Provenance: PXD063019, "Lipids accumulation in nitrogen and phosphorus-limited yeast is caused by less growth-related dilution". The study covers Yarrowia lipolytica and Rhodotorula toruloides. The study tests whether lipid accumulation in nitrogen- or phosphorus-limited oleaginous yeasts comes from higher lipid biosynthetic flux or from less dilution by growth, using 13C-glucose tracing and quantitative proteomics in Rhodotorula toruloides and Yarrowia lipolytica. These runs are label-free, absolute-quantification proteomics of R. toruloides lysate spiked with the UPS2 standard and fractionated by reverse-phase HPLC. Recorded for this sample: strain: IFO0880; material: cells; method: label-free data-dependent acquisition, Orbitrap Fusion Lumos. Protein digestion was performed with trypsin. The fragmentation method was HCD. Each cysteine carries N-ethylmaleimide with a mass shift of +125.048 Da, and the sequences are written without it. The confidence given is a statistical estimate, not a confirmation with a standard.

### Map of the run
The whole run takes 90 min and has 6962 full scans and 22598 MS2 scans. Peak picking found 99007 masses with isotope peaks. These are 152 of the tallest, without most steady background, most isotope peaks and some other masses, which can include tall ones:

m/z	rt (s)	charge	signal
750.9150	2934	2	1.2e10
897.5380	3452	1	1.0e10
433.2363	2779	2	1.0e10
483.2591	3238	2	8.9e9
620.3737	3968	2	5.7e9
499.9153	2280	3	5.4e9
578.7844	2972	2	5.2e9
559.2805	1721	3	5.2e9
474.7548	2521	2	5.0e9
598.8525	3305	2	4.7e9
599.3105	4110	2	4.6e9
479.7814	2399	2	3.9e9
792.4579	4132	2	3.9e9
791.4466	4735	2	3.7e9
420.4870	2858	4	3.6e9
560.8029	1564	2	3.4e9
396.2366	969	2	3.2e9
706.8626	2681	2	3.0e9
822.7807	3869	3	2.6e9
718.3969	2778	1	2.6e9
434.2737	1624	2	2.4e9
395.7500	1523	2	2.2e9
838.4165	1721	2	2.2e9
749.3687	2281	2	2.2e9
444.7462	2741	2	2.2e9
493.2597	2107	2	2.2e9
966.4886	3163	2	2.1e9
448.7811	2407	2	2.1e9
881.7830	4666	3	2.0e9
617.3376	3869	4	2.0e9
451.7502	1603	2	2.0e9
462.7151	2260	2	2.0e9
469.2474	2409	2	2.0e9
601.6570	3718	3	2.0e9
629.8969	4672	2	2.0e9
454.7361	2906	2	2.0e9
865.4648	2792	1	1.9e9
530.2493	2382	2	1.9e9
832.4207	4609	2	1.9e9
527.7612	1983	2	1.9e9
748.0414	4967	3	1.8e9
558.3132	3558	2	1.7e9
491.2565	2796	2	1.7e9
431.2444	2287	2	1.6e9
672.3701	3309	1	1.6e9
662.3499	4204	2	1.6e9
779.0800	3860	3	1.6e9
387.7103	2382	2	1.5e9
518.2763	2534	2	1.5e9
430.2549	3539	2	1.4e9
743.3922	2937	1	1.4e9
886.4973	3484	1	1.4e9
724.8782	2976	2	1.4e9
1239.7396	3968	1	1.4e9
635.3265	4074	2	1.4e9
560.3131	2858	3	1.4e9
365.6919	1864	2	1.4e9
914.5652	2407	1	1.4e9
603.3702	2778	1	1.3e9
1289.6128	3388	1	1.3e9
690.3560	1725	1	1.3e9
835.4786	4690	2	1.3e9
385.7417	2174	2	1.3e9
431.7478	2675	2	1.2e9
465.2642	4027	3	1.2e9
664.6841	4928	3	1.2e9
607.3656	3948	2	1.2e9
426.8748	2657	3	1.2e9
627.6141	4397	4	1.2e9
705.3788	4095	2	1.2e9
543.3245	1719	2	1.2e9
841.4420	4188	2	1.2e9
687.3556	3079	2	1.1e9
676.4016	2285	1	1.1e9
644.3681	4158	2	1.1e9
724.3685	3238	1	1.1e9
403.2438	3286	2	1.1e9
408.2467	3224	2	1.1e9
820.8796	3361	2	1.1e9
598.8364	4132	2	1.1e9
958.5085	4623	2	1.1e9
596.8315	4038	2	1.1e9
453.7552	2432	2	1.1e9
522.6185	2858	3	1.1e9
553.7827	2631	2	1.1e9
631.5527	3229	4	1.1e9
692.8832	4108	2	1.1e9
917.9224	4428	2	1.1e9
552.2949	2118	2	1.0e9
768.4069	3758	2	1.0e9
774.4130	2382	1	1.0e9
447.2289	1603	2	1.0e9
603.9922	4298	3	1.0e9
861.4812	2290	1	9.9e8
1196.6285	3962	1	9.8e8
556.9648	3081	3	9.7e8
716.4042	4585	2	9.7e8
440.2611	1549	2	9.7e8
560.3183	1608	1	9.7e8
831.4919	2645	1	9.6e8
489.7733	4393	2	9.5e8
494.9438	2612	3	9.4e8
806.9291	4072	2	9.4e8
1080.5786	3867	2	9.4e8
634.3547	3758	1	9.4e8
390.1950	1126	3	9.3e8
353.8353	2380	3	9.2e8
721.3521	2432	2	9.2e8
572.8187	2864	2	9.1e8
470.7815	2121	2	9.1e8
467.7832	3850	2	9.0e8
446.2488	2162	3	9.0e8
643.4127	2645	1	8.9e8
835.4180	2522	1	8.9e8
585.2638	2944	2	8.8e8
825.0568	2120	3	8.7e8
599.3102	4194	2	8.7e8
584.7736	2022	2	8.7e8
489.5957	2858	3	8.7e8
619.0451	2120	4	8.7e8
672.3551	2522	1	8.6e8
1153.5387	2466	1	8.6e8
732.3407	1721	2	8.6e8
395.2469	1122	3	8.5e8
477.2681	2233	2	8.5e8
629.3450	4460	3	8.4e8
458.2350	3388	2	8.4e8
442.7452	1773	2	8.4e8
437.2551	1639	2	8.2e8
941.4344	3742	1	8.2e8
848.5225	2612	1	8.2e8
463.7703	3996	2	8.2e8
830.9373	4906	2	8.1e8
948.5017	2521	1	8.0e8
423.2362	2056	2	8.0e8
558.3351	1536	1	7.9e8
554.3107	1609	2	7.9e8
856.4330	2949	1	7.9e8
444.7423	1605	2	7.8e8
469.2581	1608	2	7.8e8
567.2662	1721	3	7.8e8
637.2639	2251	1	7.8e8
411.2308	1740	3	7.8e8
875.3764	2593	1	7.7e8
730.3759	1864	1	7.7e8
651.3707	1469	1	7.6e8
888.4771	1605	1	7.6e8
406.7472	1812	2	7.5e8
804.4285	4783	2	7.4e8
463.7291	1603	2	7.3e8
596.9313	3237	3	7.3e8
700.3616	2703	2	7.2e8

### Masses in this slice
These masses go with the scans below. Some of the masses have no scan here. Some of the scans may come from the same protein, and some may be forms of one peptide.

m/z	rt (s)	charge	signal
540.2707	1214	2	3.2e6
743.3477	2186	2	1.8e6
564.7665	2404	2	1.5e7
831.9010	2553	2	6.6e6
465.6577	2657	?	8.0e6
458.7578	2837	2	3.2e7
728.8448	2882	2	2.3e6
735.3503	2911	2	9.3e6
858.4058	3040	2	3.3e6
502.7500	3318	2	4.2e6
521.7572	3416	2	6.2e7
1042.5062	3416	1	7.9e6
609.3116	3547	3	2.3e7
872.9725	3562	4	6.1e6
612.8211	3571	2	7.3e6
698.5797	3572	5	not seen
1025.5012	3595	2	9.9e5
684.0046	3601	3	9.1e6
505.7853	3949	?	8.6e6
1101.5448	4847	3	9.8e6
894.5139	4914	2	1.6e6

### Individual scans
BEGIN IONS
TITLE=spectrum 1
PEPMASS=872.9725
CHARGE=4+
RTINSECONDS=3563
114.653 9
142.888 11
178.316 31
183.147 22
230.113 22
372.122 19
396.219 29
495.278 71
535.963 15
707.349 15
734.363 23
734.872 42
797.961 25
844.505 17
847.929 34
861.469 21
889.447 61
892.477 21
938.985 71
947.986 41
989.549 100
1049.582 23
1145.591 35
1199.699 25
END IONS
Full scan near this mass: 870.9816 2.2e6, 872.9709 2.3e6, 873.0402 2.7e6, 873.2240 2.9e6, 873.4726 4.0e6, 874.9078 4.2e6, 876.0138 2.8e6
Best match: TGAIEAVQHPHASNPALTVPLGQPLPPPPNRPSK (low)
Explained peaks:
230.113	b3
495.278	y9^2
707.349	b14^2
797.961	y15^2
847.929	b17^2
861.469	y25^3
889.447	b9-H2O
938.985	b19-H2O^2
947.986	b19^2
989.549	y9
1049.582	y30^3
1145.591	b23^2
1199.699	y11

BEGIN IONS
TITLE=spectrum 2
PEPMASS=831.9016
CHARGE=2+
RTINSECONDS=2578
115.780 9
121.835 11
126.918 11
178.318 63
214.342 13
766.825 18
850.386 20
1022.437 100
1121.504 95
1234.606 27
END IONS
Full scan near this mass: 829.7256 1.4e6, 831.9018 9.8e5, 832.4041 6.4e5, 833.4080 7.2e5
Best match: LEGQIVGDDSGSLESR selected as M+1 (high)
Explained peaks:
850.386	y8
1022.437	y10
1121.504	y11
1234.606	y12

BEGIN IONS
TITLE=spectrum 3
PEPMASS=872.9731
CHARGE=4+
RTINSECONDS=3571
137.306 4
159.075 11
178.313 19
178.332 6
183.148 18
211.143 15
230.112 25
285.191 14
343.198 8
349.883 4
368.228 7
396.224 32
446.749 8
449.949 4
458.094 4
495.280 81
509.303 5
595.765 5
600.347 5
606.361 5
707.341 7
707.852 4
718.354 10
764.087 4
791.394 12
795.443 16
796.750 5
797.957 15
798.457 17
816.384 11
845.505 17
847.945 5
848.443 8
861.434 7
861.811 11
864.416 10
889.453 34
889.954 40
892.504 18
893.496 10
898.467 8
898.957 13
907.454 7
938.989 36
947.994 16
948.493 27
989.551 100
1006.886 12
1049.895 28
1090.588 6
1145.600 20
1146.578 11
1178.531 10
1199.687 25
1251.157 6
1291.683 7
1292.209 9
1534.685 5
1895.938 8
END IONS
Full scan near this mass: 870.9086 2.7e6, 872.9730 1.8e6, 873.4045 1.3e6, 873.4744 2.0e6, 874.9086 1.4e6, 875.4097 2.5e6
Best match: TGAIEAVQHPHASNPALTVPLGQPLPPPPNRPSK (high)
Explained peaks:
159.075	b2
183.148	internal-PL-CO
211.143	internal-PL
230.112	b3
343.198	b4
396.224	internal-NPAL
446.749	y8^2
495.280	y9^2
600.347	y11^2
606.361	internal-PLGQPL
707.341	b14^2
791.394	b16^2
795.443	y7
797.957	y15^2
798.457	y15^2 isotope
847.945	b17^2
848.443	b17^2 isotope
889.453	b9-H2O
889.954	b18-NH3^2
892.504	y8
898.467	b18^2
907.454	b9
938.989	b19-H2O^2
947.994	b19^2
948.493	b19^2 isotope
989.551	y9
1145.600	b23^2
1199.687	y11

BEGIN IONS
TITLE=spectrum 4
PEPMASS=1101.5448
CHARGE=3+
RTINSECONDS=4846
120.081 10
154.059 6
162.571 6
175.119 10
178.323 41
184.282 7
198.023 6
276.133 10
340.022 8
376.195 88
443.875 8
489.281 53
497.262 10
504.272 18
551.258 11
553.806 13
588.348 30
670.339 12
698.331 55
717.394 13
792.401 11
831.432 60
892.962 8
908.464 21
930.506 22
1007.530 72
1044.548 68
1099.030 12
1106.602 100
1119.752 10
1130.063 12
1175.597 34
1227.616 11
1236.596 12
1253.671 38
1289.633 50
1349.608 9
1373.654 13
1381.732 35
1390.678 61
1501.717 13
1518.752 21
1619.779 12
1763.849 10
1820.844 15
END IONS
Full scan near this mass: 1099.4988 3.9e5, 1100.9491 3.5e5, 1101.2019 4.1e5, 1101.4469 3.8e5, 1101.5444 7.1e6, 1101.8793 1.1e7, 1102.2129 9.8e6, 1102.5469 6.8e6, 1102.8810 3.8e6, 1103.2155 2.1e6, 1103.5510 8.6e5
Best match: IGQDHFPLVVFQTGSGTQTNMNVNEVISNR (very high)
Explained peaks:
120.081	imm(F)
175.119	y1
276.133	b5^2
376.195	y3
489.281	y4
504.272	b9^2
551.258	b5
553.806	b10^2
588.348	y5
698.331	b6
717.394	y6
831.432	y7
892.962	b17^2
908.464	b8
930.506	y8
1007.530	b9
1044.548	y9
1099.030	y20^2
1106.602	b10
1130.063	b21^2
1175.597	y10
1227.616	b23-H2O^2
1236.596	b23^2
1253.671	b11
1289.633	y11
1373.654	y12-NH3
1381.732	b12
1390.678	y12
1501.717	y13-NH3
1518.752	y13
1619.779	y14
1763.849	y16
1820.844	y17

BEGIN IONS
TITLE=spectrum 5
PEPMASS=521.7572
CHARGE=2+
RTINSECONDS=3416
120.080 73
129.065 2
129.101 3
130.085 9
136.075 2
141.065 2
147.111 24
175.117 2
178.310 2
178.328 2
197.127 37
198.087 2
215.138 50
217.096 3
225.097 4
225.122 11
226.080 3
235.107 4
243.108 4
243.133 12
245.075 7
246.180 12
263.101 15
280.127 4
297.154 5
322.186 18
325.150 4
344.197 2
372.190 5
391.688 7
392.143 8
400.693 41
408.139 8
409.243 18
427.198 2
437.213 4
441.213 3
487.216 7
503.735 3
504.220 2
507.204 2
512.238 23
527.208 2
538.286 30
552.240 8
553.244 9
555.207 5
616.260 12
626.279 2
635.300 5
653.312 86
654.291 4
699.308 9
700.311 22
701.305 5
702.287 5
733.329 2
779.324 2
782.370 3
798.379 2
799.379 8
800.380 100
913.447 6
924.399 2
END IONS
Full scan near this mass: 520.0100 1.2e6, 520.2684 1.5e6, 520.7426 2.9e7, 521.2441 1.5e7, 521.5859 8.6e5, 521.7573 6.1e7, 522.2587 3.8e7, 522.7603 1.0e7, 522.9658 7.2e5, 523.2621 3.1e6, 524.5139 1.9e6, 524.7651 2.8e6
Best match: ELFDEYVK (very high)
Explained peaks:
120.080	imm(F)
129.101	y1-H2O
130.085	y1-NH3
136.075	imm(Y)
147.111	y1
215.138	a2
225.122	b2-H2O
235.107	internal-FD-CO
243.133	b2
245.075	internal-DE
246.180	y2
263.101	internal-FD
372.190	b3-H2O
391.688	y6-H2O^2
392.143	internal-FDE
400.693	y6^2
408.139	internal-DEY
409.243	y3
487.216	b4-H2O
507.204	internal-DEYV
538.286	y4
555.207	internal-FDEY
616.260	b5-H2O
635.300	y5-H2O
653.312	y5
779.324	b6-H2O
782.370	y6-H2O
800.380	y6
Apparently also in the isolation window: QNVFDDFR/2 at m/z 520.74, with y1 175.117, b2 243.108, y2 322.186, y3 437.213, y4 552.240, y5 699.308, y6 798.379

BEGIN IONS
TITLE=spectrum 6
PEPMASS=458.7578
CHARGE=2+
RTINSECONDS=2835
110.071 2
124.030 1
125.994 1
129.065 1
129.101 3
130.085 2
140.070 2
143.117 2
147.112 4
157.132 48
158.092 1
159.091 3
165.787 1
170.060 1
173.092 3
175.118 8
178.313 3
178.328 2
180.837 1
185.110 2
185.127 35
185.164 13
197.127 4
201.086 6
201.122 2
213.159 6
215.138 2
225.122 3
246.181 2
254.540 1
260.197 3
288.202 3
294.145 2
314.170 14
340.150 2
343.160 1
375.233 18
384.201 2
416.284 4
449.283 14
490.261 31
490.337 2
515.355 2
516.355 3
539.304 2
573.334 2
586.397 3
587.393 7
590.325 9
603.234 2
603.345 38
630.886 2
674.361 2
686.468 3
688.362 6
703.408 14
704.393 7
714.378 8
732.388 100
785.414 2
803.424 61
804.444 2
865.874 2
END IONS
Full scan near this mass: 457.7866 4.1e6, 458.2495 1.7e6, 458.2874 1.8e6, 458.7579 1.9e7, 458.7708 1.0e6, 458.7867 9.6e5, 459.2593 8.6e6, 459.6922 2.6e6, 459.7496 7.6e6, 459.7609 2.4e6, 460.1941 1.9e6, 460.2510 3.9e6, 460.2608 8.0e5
Best match: LAELDSLR (very high)
Explained peaks:
157.132	a2
158.092	y1-NH3
173.092	internal-AE-CO
175.118	y1
185.127	b2
201.086	internal-AE
201.122	internal-SL
288.202	y2
314.170	b3
375.233	y3
490.261	y4
603.345	y5
714.378	y6-H2O
732.388	y6
785.414	y7-H2O
803.424	y7

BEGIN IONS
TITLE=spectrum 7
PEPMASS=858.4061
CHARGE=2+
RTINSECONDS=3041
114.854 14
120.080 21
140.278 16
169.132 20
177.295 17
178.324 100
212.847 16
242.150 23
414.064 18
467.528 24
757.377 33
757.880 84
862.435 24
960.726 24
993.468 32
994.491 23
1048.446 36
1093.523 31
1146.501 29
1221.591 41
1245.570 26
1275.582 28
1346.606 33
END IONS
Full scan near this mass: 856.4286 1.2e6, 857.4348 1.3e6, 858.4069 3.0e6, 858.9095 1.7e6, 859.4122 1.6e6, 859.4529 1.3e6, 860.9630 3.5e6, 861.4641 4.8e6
Best match: IQQAQVCENDMIAK (high)
Explained peaks:
242.150	b2
1048.446	y8
1275.582	y10
1346.606	y11

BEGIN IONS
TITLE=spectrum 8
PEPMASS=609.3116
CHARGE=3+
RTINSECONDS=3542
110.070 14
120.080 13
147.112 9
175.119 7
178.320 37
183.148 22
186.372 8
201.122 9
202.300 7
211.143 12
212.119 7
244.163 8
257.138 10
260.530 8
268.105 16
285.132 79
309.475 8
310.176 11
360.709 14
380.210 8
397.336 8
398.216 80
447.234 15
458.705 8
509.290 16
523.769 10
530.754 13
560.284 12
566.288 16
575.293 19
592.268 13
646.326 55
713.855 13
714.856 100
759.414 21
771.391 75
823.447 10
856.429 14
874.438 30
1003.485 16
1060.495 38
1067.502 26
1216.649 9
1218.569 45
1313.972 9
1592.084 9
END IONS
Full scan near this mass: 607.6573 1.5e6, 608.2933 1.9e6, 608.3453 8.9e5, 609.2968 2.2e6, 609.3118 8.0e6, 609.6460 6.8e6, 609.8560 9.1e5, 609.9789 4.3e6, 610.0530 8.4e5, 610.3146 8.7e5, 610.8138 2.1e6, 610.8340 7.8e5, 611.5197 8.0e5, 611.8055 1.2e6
Best match: FHLPISAGEDIAQHYK (very high)
Explained peaks:
110.070	imm(H)
120.080	imm(F)
147.112	y1
183.148	internal-LP-CO
201.122	internal-IS
211.143	internal-LP
257.138	a2
285.132	b2
310.176	y2
380.210	y6^2
398.216	b3
447.234	y3
530.754	y9^2
560.284	y15^3
575.293	y4
646.326	y5
714.856	y13^2
759.414	y6
771.391	y14^2
823.447	b8
856.429	y7-H2O
874.438	y7
1003.485	y8
1060.495	y9
1067.502	b10
1218.569	y11

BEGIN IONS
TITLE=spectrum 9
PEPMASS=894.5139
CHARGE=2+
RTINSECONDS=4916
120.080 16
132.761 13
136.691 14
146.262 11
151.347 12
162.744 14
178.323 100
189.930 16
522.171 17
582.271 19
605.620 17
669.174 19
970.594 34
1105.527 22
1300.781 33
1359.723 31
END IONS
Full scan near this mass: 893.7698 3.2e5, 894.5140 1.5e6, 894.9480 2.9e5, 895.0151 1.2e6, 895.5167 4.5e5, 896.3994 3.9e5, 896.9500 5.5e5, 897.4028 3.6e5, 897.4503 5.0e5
Best match: VTSSLSSGVVLVQLVGSR (low)
Explained peaks:
970.594	y9
1300.781	y13

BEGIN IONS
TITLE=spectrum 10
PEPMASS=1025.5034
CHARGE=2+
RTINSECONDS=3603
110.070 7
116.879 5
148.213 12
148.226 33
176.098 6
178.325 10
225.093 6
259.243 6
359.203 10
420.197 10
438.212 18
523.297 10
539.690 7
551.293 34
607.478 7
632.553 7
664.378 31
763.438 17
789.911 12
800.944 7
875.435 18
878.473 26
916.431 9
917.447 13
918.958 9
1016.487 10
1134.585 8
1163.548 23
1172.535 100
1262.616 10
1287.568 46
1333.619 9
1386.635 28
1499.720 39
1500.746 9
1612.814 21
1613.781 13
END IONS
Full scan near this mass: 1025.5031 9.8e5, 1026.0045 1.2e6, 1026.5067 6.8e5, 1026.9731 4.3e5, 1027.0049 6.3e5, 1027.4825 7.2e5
Best match: NVSHLLVDPSCSGSGIPSR (high)
Explained peaks:
110.070	imm(H)
359.203	y3
420.197	b4-H2O
438.212	b4
523.297	a5
551.293	b5
664.378	b6
763.438	b7
875.435	y16^2
878.473	b8
918.958	y17^2
1016.487	precursor-H2O^2
1172.535	y11
1287.568	y12
1386.635	y13
1499.720	y14
1612.814	y15

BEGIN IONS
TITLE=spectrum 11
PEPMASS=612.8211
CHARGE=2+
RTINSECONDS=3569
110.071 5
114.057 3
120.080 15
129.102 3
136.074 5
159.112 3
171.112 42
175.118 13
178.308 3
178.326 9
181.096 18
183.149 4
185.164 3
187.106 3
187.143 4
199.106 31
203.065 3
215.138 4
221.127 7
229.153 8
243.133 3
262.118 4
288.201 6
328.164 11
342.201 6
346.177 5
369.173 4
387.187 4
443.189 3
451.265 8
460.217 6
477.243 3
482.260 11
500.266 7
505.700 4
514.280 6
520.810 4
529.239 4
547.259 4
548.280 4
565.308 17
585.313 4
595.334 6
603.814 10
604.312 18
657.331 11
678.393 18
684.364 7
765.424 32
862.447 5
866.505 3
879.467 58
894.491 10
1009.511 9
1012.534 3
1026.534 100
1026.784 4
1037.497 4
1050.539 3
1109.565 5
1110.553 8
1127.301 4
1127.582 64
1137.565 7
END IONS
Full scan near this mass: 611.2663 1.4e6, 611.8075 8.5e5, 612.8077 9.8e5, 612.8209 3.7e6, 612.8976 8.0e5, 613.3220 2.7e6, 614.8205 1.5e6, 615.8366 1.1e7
Best match: PTFNSLNYLR (very high)
Explained peaks:
120.080	imm(F)
136.074	imm(Y)
171.112	a2
175.118	y1
181.096	b2-H2O
199.106	b2
262.118	internal-FN
288.201	y2
328.164	b3-H2O
346.177	b3
443.189	b4-NH3
451.265	y3
460.217	b4
529.239	b5-H2O
548.280	y4-NH3
565.308	y4
603.814	precursor-H2O^2
604.312	precursor-NH3^2
678.393	y5
765.424	y6
862.447	y7-NH3
879.467	y7
1009.511	y8-NH3
1026.534	y8
1109.565	y9-H2O
1110.553	y9-NH3
1127.582	y9

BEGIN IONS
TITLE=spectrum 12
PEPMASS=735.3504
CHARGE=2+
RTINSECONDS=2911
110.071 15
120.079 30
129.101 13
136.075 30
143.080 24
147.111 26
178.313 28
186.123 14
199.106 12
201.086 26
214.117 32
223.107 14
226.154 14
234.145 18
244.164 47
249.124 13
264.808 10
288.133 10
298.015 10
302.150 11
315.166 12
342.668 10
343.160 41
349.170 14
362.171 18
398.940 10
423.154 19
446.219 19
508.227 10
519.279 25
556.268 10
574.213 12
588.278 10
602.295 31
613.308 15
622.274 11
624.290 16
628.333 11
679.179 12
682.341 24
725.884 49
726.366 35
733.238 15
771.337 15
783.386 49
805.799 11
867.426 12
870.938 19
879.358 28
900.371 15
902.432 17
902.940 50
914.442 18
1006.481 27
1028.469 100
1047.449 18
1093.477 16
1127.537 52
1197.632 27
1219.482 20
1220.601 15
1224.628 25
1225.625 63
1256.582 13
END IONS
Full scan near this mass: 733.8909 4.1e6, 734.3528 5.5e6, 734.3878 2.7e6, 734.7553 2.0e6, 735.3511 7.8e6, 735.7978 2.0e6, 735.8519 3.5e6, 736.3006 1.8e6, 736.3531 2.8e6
Best match: AAAEVNMTYGLDSK (very high)
Explained peaks:
129.101	y1-H2O
136.075	imm(Y)
143.080	b2
147.111	y1
186.123	a3
214.117	b3
234.145	y2
315.166	a4
343.160	b4
349.170	y3
519.279	y5
556.268	b6
682.341	y6
771.337	b8-NH3
783.386	y7
914.442	y8
1028.469	y9
1127.537	y10
1256.582	y11

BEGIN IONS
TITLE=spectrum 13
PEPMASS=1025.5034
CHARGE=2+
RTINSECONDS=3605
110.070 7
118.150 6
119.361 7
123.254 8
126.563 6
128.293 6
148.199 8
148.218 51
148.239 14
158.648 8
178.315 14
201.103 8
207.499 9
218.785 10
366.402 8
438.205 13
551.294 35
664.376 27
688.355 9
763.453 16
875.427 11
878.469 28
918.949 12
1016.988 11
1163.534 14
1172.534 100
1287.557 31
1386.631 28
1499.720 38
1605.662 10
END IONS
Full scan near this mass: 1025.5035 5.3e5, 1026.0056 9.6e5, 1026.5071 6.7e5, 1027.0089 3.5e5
Same precursor as scan 10 and at about the same time. Shared peaks include that scan's b7, b8, y11, y12, y13, y14, y16^2 and y17^2.
Best match: NVSHLLVDPSCSGSGIPSR (high)
Explained peaks:
110.070	imm(H)
438.205	b4
551.294	b5
664.376	b6
763.453	b7
875.427	y16^2
878.469	b8
918.949	y17^2
1016.988	precursor-NH3^2
1172.534	y11
1287.557	y12
1386.631	y13
1499.720	y14

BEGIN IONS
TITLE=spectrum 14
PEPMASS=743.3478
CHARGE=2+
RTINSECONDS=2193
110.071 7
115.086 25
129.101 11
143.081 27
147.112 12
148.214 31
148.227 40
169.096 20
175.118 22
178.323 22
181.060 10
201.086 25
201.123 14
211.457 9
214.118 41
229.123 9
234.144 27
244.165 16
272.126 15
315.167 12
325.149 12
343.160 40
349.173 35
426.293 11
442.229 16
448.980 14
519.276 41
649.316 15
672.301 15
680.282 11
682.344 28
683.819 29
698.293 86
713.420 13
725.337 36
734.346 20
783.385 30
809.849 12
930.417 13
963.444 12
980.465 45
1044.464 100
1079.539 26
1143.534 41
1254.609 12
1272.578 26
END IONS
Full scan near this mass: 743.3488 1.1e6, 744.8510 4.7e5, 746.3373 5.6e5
Compared with scan 12, the neutral mass is about 15.99 Da heavier. The peaks in common include scan 12's b3, b4, y1, y2, y3, y5, y6 and y7. Shifted by that mass: scan 12's y8 to 930.417, y9 to 1044.464, y10 to 1143.534, y11 to 1272.578.
Best match: AAAEVNM(ox)TYGLDSK (very high)
Explained peaks:
115.086	a2
129.101	y1-H2O
143.081	b2
147.112	y1
201.086	internal-AE
214.118	b3
234.144	y2
272.126	internal-AAE
315.167	a4
325.149	b4-H2O
343.160	b4
349.173	y3
442.229	b5
519.276	y5
682.344	y6
734.346	precursor-H2O^2
783.385	y7
930.417	y8
980.465	y9-CH4SO
1044.464	y9
1079.539	y10-CH4SO
1143.534	y10
1272.578	y11

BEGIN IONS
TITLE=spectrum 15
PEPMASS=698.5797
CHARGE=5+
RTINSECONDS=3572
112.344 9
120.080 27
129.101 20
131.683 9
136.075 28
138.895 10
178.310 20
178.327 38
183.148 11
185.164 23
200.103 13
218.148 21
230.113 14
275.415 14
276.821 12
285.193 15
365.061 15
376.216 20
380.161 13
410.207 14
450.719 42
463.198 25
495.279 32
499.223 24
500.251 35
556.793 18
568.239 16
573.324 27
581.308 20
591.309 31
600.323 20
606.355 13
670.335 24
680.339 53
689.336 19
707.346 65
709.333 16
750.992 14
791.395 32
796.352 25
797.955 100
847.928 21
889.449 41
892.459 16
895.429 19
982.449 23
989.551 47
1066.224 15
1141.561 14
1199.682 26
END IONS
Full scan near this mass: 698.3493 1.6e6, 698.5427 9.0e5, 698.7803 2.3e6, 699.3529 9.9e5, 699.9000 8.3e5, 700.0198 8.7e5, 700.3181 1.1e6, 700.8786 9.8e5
Same neutral mass as scan 3, at another charge and at about the same time. The peaks in common include scan 3's b3, b14^2, b16^2, b17^2, y9, y9^2, y11 and y15^2.
Best match: TGAIEAVQHPHASNPALTVPLGQPLPPPPNRPSK (low)
Explained peaks:
129.101	y1-H2O
230.113	b3
495.279	y9^2
707.346	b14^2
791.395	b16^2
797.955	y15^2
847.928	b17^2
889.449	b9-H2O
989.551	y9
1199.682	y11

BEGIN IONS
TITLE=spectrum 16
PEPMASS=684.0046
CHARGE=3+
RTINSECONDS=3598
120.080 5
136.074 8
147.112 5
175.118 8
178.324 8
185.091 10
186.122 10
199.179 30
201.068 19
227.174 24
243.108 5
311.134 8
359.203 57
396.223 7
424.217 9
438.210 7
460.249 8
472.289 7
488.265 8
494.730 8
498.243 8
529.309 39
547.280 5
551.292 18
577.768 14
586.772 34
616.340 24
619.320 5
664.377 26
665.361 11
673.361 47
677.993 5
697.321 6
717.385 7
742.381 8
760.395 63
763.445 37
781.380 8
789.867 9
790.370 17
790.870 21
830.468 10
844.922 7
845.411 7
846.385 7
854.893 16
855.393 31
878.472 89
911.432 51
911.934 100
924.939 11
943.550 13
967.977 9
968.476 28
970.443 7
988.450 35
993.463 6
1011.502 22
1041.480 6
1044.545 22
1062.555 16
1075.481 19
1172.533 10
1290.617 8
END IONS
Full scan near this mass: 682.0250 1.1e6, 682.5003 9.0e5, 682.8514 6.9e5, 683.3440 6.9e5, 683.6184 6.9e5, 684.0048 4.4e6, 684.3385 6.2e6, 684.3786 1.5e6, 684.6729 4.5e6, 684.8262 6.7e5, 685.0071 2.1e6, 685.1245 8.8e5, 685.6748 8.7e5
Same neutral mass as scan 10, in a different charge state and at about the same time. Shared peaks include scan 10's b4, b5, b6, b7, b8, y3 and y11.
Best match: NVSHLLVDPSCSGSGIPSR (very high)
Explained peaks:
175.118	y1
185.091	internal-PS
186.122	a2
199.179	internal-LL-CO
227.174	internal-LL
359.203	y3
438.210	b4
472.289	y4
488.265	b9^2
494.730	y9^2
529.309	y5
551.292	b5
577.768	y11-H2O^2
586.772	y11^2
616.340	y6
664.377	b6
673.361	y7
742.381	y8-H2O
760.395	y8
763.445	b7
789.867	b15^2
790.370	b15^2 isotope
790.870	b15^2 2nd isotope
878.472	b8
968.476	y18^2
970.443	y9-H2O
988.450	y9
1044.545	b10-H2O
1062.555	b10
1075.481	y10
1172.533	y11
1290.617	b11

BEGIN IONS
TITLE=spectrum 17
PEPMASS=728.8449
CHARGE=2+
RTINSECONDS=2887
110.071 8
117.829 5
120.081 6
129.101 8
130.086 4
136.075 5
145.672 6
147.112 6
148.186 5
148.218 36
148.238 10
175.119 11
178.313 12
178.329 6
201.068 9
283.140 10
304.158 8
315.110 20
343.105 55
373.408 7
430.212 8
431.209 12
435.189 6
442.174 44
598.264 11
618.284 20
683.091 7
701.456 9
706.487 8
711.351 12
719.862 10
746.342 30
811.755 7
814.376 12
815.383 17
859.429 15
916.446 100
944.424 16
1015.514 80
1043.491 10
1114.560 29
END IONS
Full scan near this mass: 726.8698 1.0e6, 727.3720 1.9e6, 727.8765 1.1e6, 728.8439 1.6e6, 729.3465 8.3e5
Best match: NCVVGIQANEER (very high)
Explained peaks:
175.119	y1
304.158	y2
315.110	a2
343.105	b2
430.212	y7^2
442.174	b3
598.264	b5
618.284	y5
711.351	b6
746.342	y6
859.429	y7
916.446	y8
1015.514	y9

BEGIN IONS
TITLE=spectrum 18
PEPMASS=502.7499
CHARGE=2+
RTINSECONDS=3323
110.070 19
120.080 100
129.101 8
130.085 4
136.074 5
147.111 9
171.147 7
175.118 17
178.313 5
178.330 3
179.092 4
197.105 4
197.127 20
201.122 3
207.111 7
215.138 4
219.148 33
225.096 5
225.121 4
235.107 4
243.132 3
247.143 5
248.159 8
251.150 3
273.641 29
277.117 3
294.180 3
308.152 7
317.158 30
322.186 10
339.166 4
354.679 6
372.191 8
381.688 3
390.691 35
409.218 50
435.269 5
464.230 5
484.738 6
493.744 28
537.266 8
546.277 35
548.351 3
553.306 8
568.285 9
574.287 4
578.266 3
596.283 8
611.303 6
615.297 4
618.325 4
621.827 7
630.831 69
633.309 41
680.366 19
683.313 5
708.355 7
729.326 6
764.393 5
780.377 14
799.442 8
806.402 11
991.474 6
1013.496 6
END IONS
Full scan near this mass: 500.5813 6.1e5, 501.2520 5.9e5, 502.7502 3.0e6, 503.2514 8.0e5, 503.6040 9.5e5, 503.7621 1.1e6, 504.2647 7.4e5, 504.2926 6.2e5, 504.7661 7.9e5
Best match: (pyro)-QIFSHSFR (very high)
Explained peaks:
110.070	imm(H)
120.080	imm(F)
175.118	y1
197.105	internal-SH-CO
197.127	a2
207.111	b2-H2O
225.096	internal-SH
225.121	b2
235.107	internal-FS
273.641	y4^2
308.152	y5-H2O^2
317.158	y5^2
322.186	y2
372.191	b3
381.688	y6-H2O^2
390.691	y6^2
409.218	y3
493.744	precursor-H2O^2
546.277	y4
568.285	a5
578.266	b5-H2O
596.283	b5
615.297	y5-H2O
633.309	y5
683.313	b6
780.377	y6
Apparently also in the isolation window: FVLRPGEPFSETK/3 at m/z 502.94, with y1 147.111, b2 247.143, y2 248.159, y4 464.230, y5 611.303, y6 708.355, b7 799.442, y9 991.474

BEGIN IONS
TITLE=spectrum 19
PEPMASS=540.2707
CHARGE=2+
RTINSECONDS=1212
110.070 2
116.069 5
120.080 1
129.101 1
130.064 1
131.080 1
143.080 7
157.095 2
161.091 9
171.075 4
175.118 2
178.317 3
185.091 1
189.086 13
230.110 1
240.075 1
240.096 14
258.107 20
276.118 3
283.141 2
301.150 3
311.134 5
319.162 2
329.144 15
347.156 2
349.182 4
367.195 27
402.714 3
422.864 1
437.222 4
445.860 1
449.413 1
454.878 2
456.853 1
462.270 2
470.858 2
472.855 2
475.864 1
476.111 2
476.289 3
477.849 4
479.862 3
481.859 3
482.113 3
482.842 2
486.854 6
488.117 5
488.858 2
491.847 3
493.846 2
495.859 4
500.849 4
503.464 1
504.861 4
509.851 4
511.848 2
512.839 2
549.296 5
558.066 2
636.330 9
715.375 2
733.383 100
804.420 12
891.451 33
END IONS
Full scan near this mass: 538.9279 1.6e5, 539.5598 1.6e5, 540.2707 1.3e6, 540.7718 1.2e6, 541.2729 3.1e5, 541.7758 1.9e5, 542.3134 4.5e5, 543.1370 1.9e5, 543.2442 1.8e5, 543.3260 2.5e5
Best match: STSAPSSLSSR (very high)
Explained peaks:
157.095	internal-PS-CO
161.091	a2
171.075	b2-H2O
175.118	y1
185.091	internal-PS
189.086	b2
258.107	b3-H2O
276.118	b3
319.162	a4
329.144	b4-H2O
347.156	b4
349.182	y3
367.195	y7^2
402.714	y8^2
437.222	y9-H2O^2
462.270	y4
549.296	y5
636.330	y6
715.375	y7-H2O
733.383	y7
804.420	y8
891.451	y9

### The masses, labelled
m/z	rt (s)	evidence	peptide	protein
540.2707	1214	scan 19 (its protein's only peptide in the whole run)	STSAPSSLSSR	CWC16 protein (A0A2S9ZWQ9) (rests on one peptide)
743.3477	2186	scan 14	AAAEVNM(ox)TYGLDSK	fumarate hydratase (A0A0K3CHZ0)
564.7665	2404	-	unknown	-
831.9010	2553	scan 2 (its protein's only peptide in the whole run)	LEGQIVGDDSGSLESR selected as M+1	Uncharacterized protein (A0A2T0AHA1) (rests on one peptide)
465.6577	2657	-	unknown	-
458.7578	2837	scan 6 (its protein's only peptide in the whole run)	LAELDSLR	Uncharacterized protein (A0A2T0AHA1) (rests on one peptide)
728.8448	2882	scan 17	NCVVGIQANEER	fumarate hydratase (A0A0K3CHZ0)
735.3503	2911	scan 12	AAAEVNMTYGLDSK	fumarate hydratase (A0A0K3CHZ0)
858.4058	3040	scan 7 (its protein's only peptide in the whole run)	IQQAQVCENDMIAK	Galactosyltransferase-domain containing protein (A0A0K3CAG9) (rests on one peptide)
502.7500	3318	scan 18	(pyro)-QIFSHSFR	FGENESH: predicted gene_2.420 protein (A0A0K3CA39)
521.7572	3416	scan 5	ELFDEYVK	U3 snoRNP-associated protein Rrp5 (A0A2T0ABG3)
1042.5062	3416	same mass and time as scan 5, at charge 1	ELFDEYVK	U3 snoRNP-associated protein Rrp5 (A0A2T0ABG3)
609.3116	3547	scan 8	FHLPISAGEDIAQHYK	U3 snoRNP-associated protein Rrp5 (A0A2T0ABG3)
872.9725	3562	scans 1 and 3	TGAIEAVQHPHASNPALTVPLGQPLPPPPNRPSK	FGENESH: predicted gene_2.420 protein (A0A0K3CA39)
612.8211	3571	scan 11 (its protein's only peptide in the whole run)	PTFNSLNYLR	BY PROTMAP: gi|472584345|gb|EMS21939.1| prenylcysteine oxidase [Rhodosporidium toruloides NP11] gi|647395322|emb|CDR36643.1| RHTO0S02e04918g1_1 [Rhodosporidium toruloides] (A0A0K3CJD9) (rests on one peptide)
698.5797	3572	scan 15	TGAIEAVQHPHASNPALTVPLGQPLPPPPNRPSK (uncertain)	FGENESH: predicted gene_2.420 protein (A0A0K3CA39), if the peptide is right
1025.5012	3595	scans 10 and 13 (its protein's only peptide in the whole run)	NVSHLLVDPSCSGSGIPSR	Putative nucleus protein (A0A0K3CMQ2) (rests on one peptide)
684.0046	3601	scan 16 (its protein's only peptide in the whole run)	NVSHLLVDPSCSGSGIPSR	Putative nucleus protein (A0A0K3CMQ2) (rests on one peptide)
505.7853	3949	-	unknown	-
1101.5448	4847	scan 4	IGQDHFPLVVFQTGSGTQTNMNVNEVISNR	fumarate hydratase (A0A0K3CHZ0)
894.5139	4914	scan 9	VTSSLSSGVVLVQLVGSR (uncertain)	U3 snoRNP-associated protein Rrp5 (A0A2T0ABG3), if the peptide is right

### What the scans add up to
- Scans 2 and 6: 2 peptides of Uncharacterized protein (AAT19DRAFT_8469, A0A2T0AHA1). These scans cover residues 788-795 and 854-869 of its 946 residues.
- Scans 3 and 18: 2 peptides of FGENESH: predicted gene_2.420 protein (FGENESH: predicted gene_2.420, A0A0K3CA39). These scans cover residues 2-35 and 226-233 of its 861 residues. Scans 1 and 15 may belong here too.
- Scans 4, 12, 14 and 17: 3 peptides of fumarate hydratase (FGENESH: predicted gene_5.217, A0A0K3CHZ0). These scans cover residues 66-79, 96-125 and 398-409 of its 477 residues.
- Scans 5 and 8: 2 peptides of U3 snoRNP-associated protein Rrp5 (AAT19DRAFT_14371, A0A2T0ABG3). These scans cover residues 415-430 and 992-999 of its 1560 residues. Scan 9 may belong here too.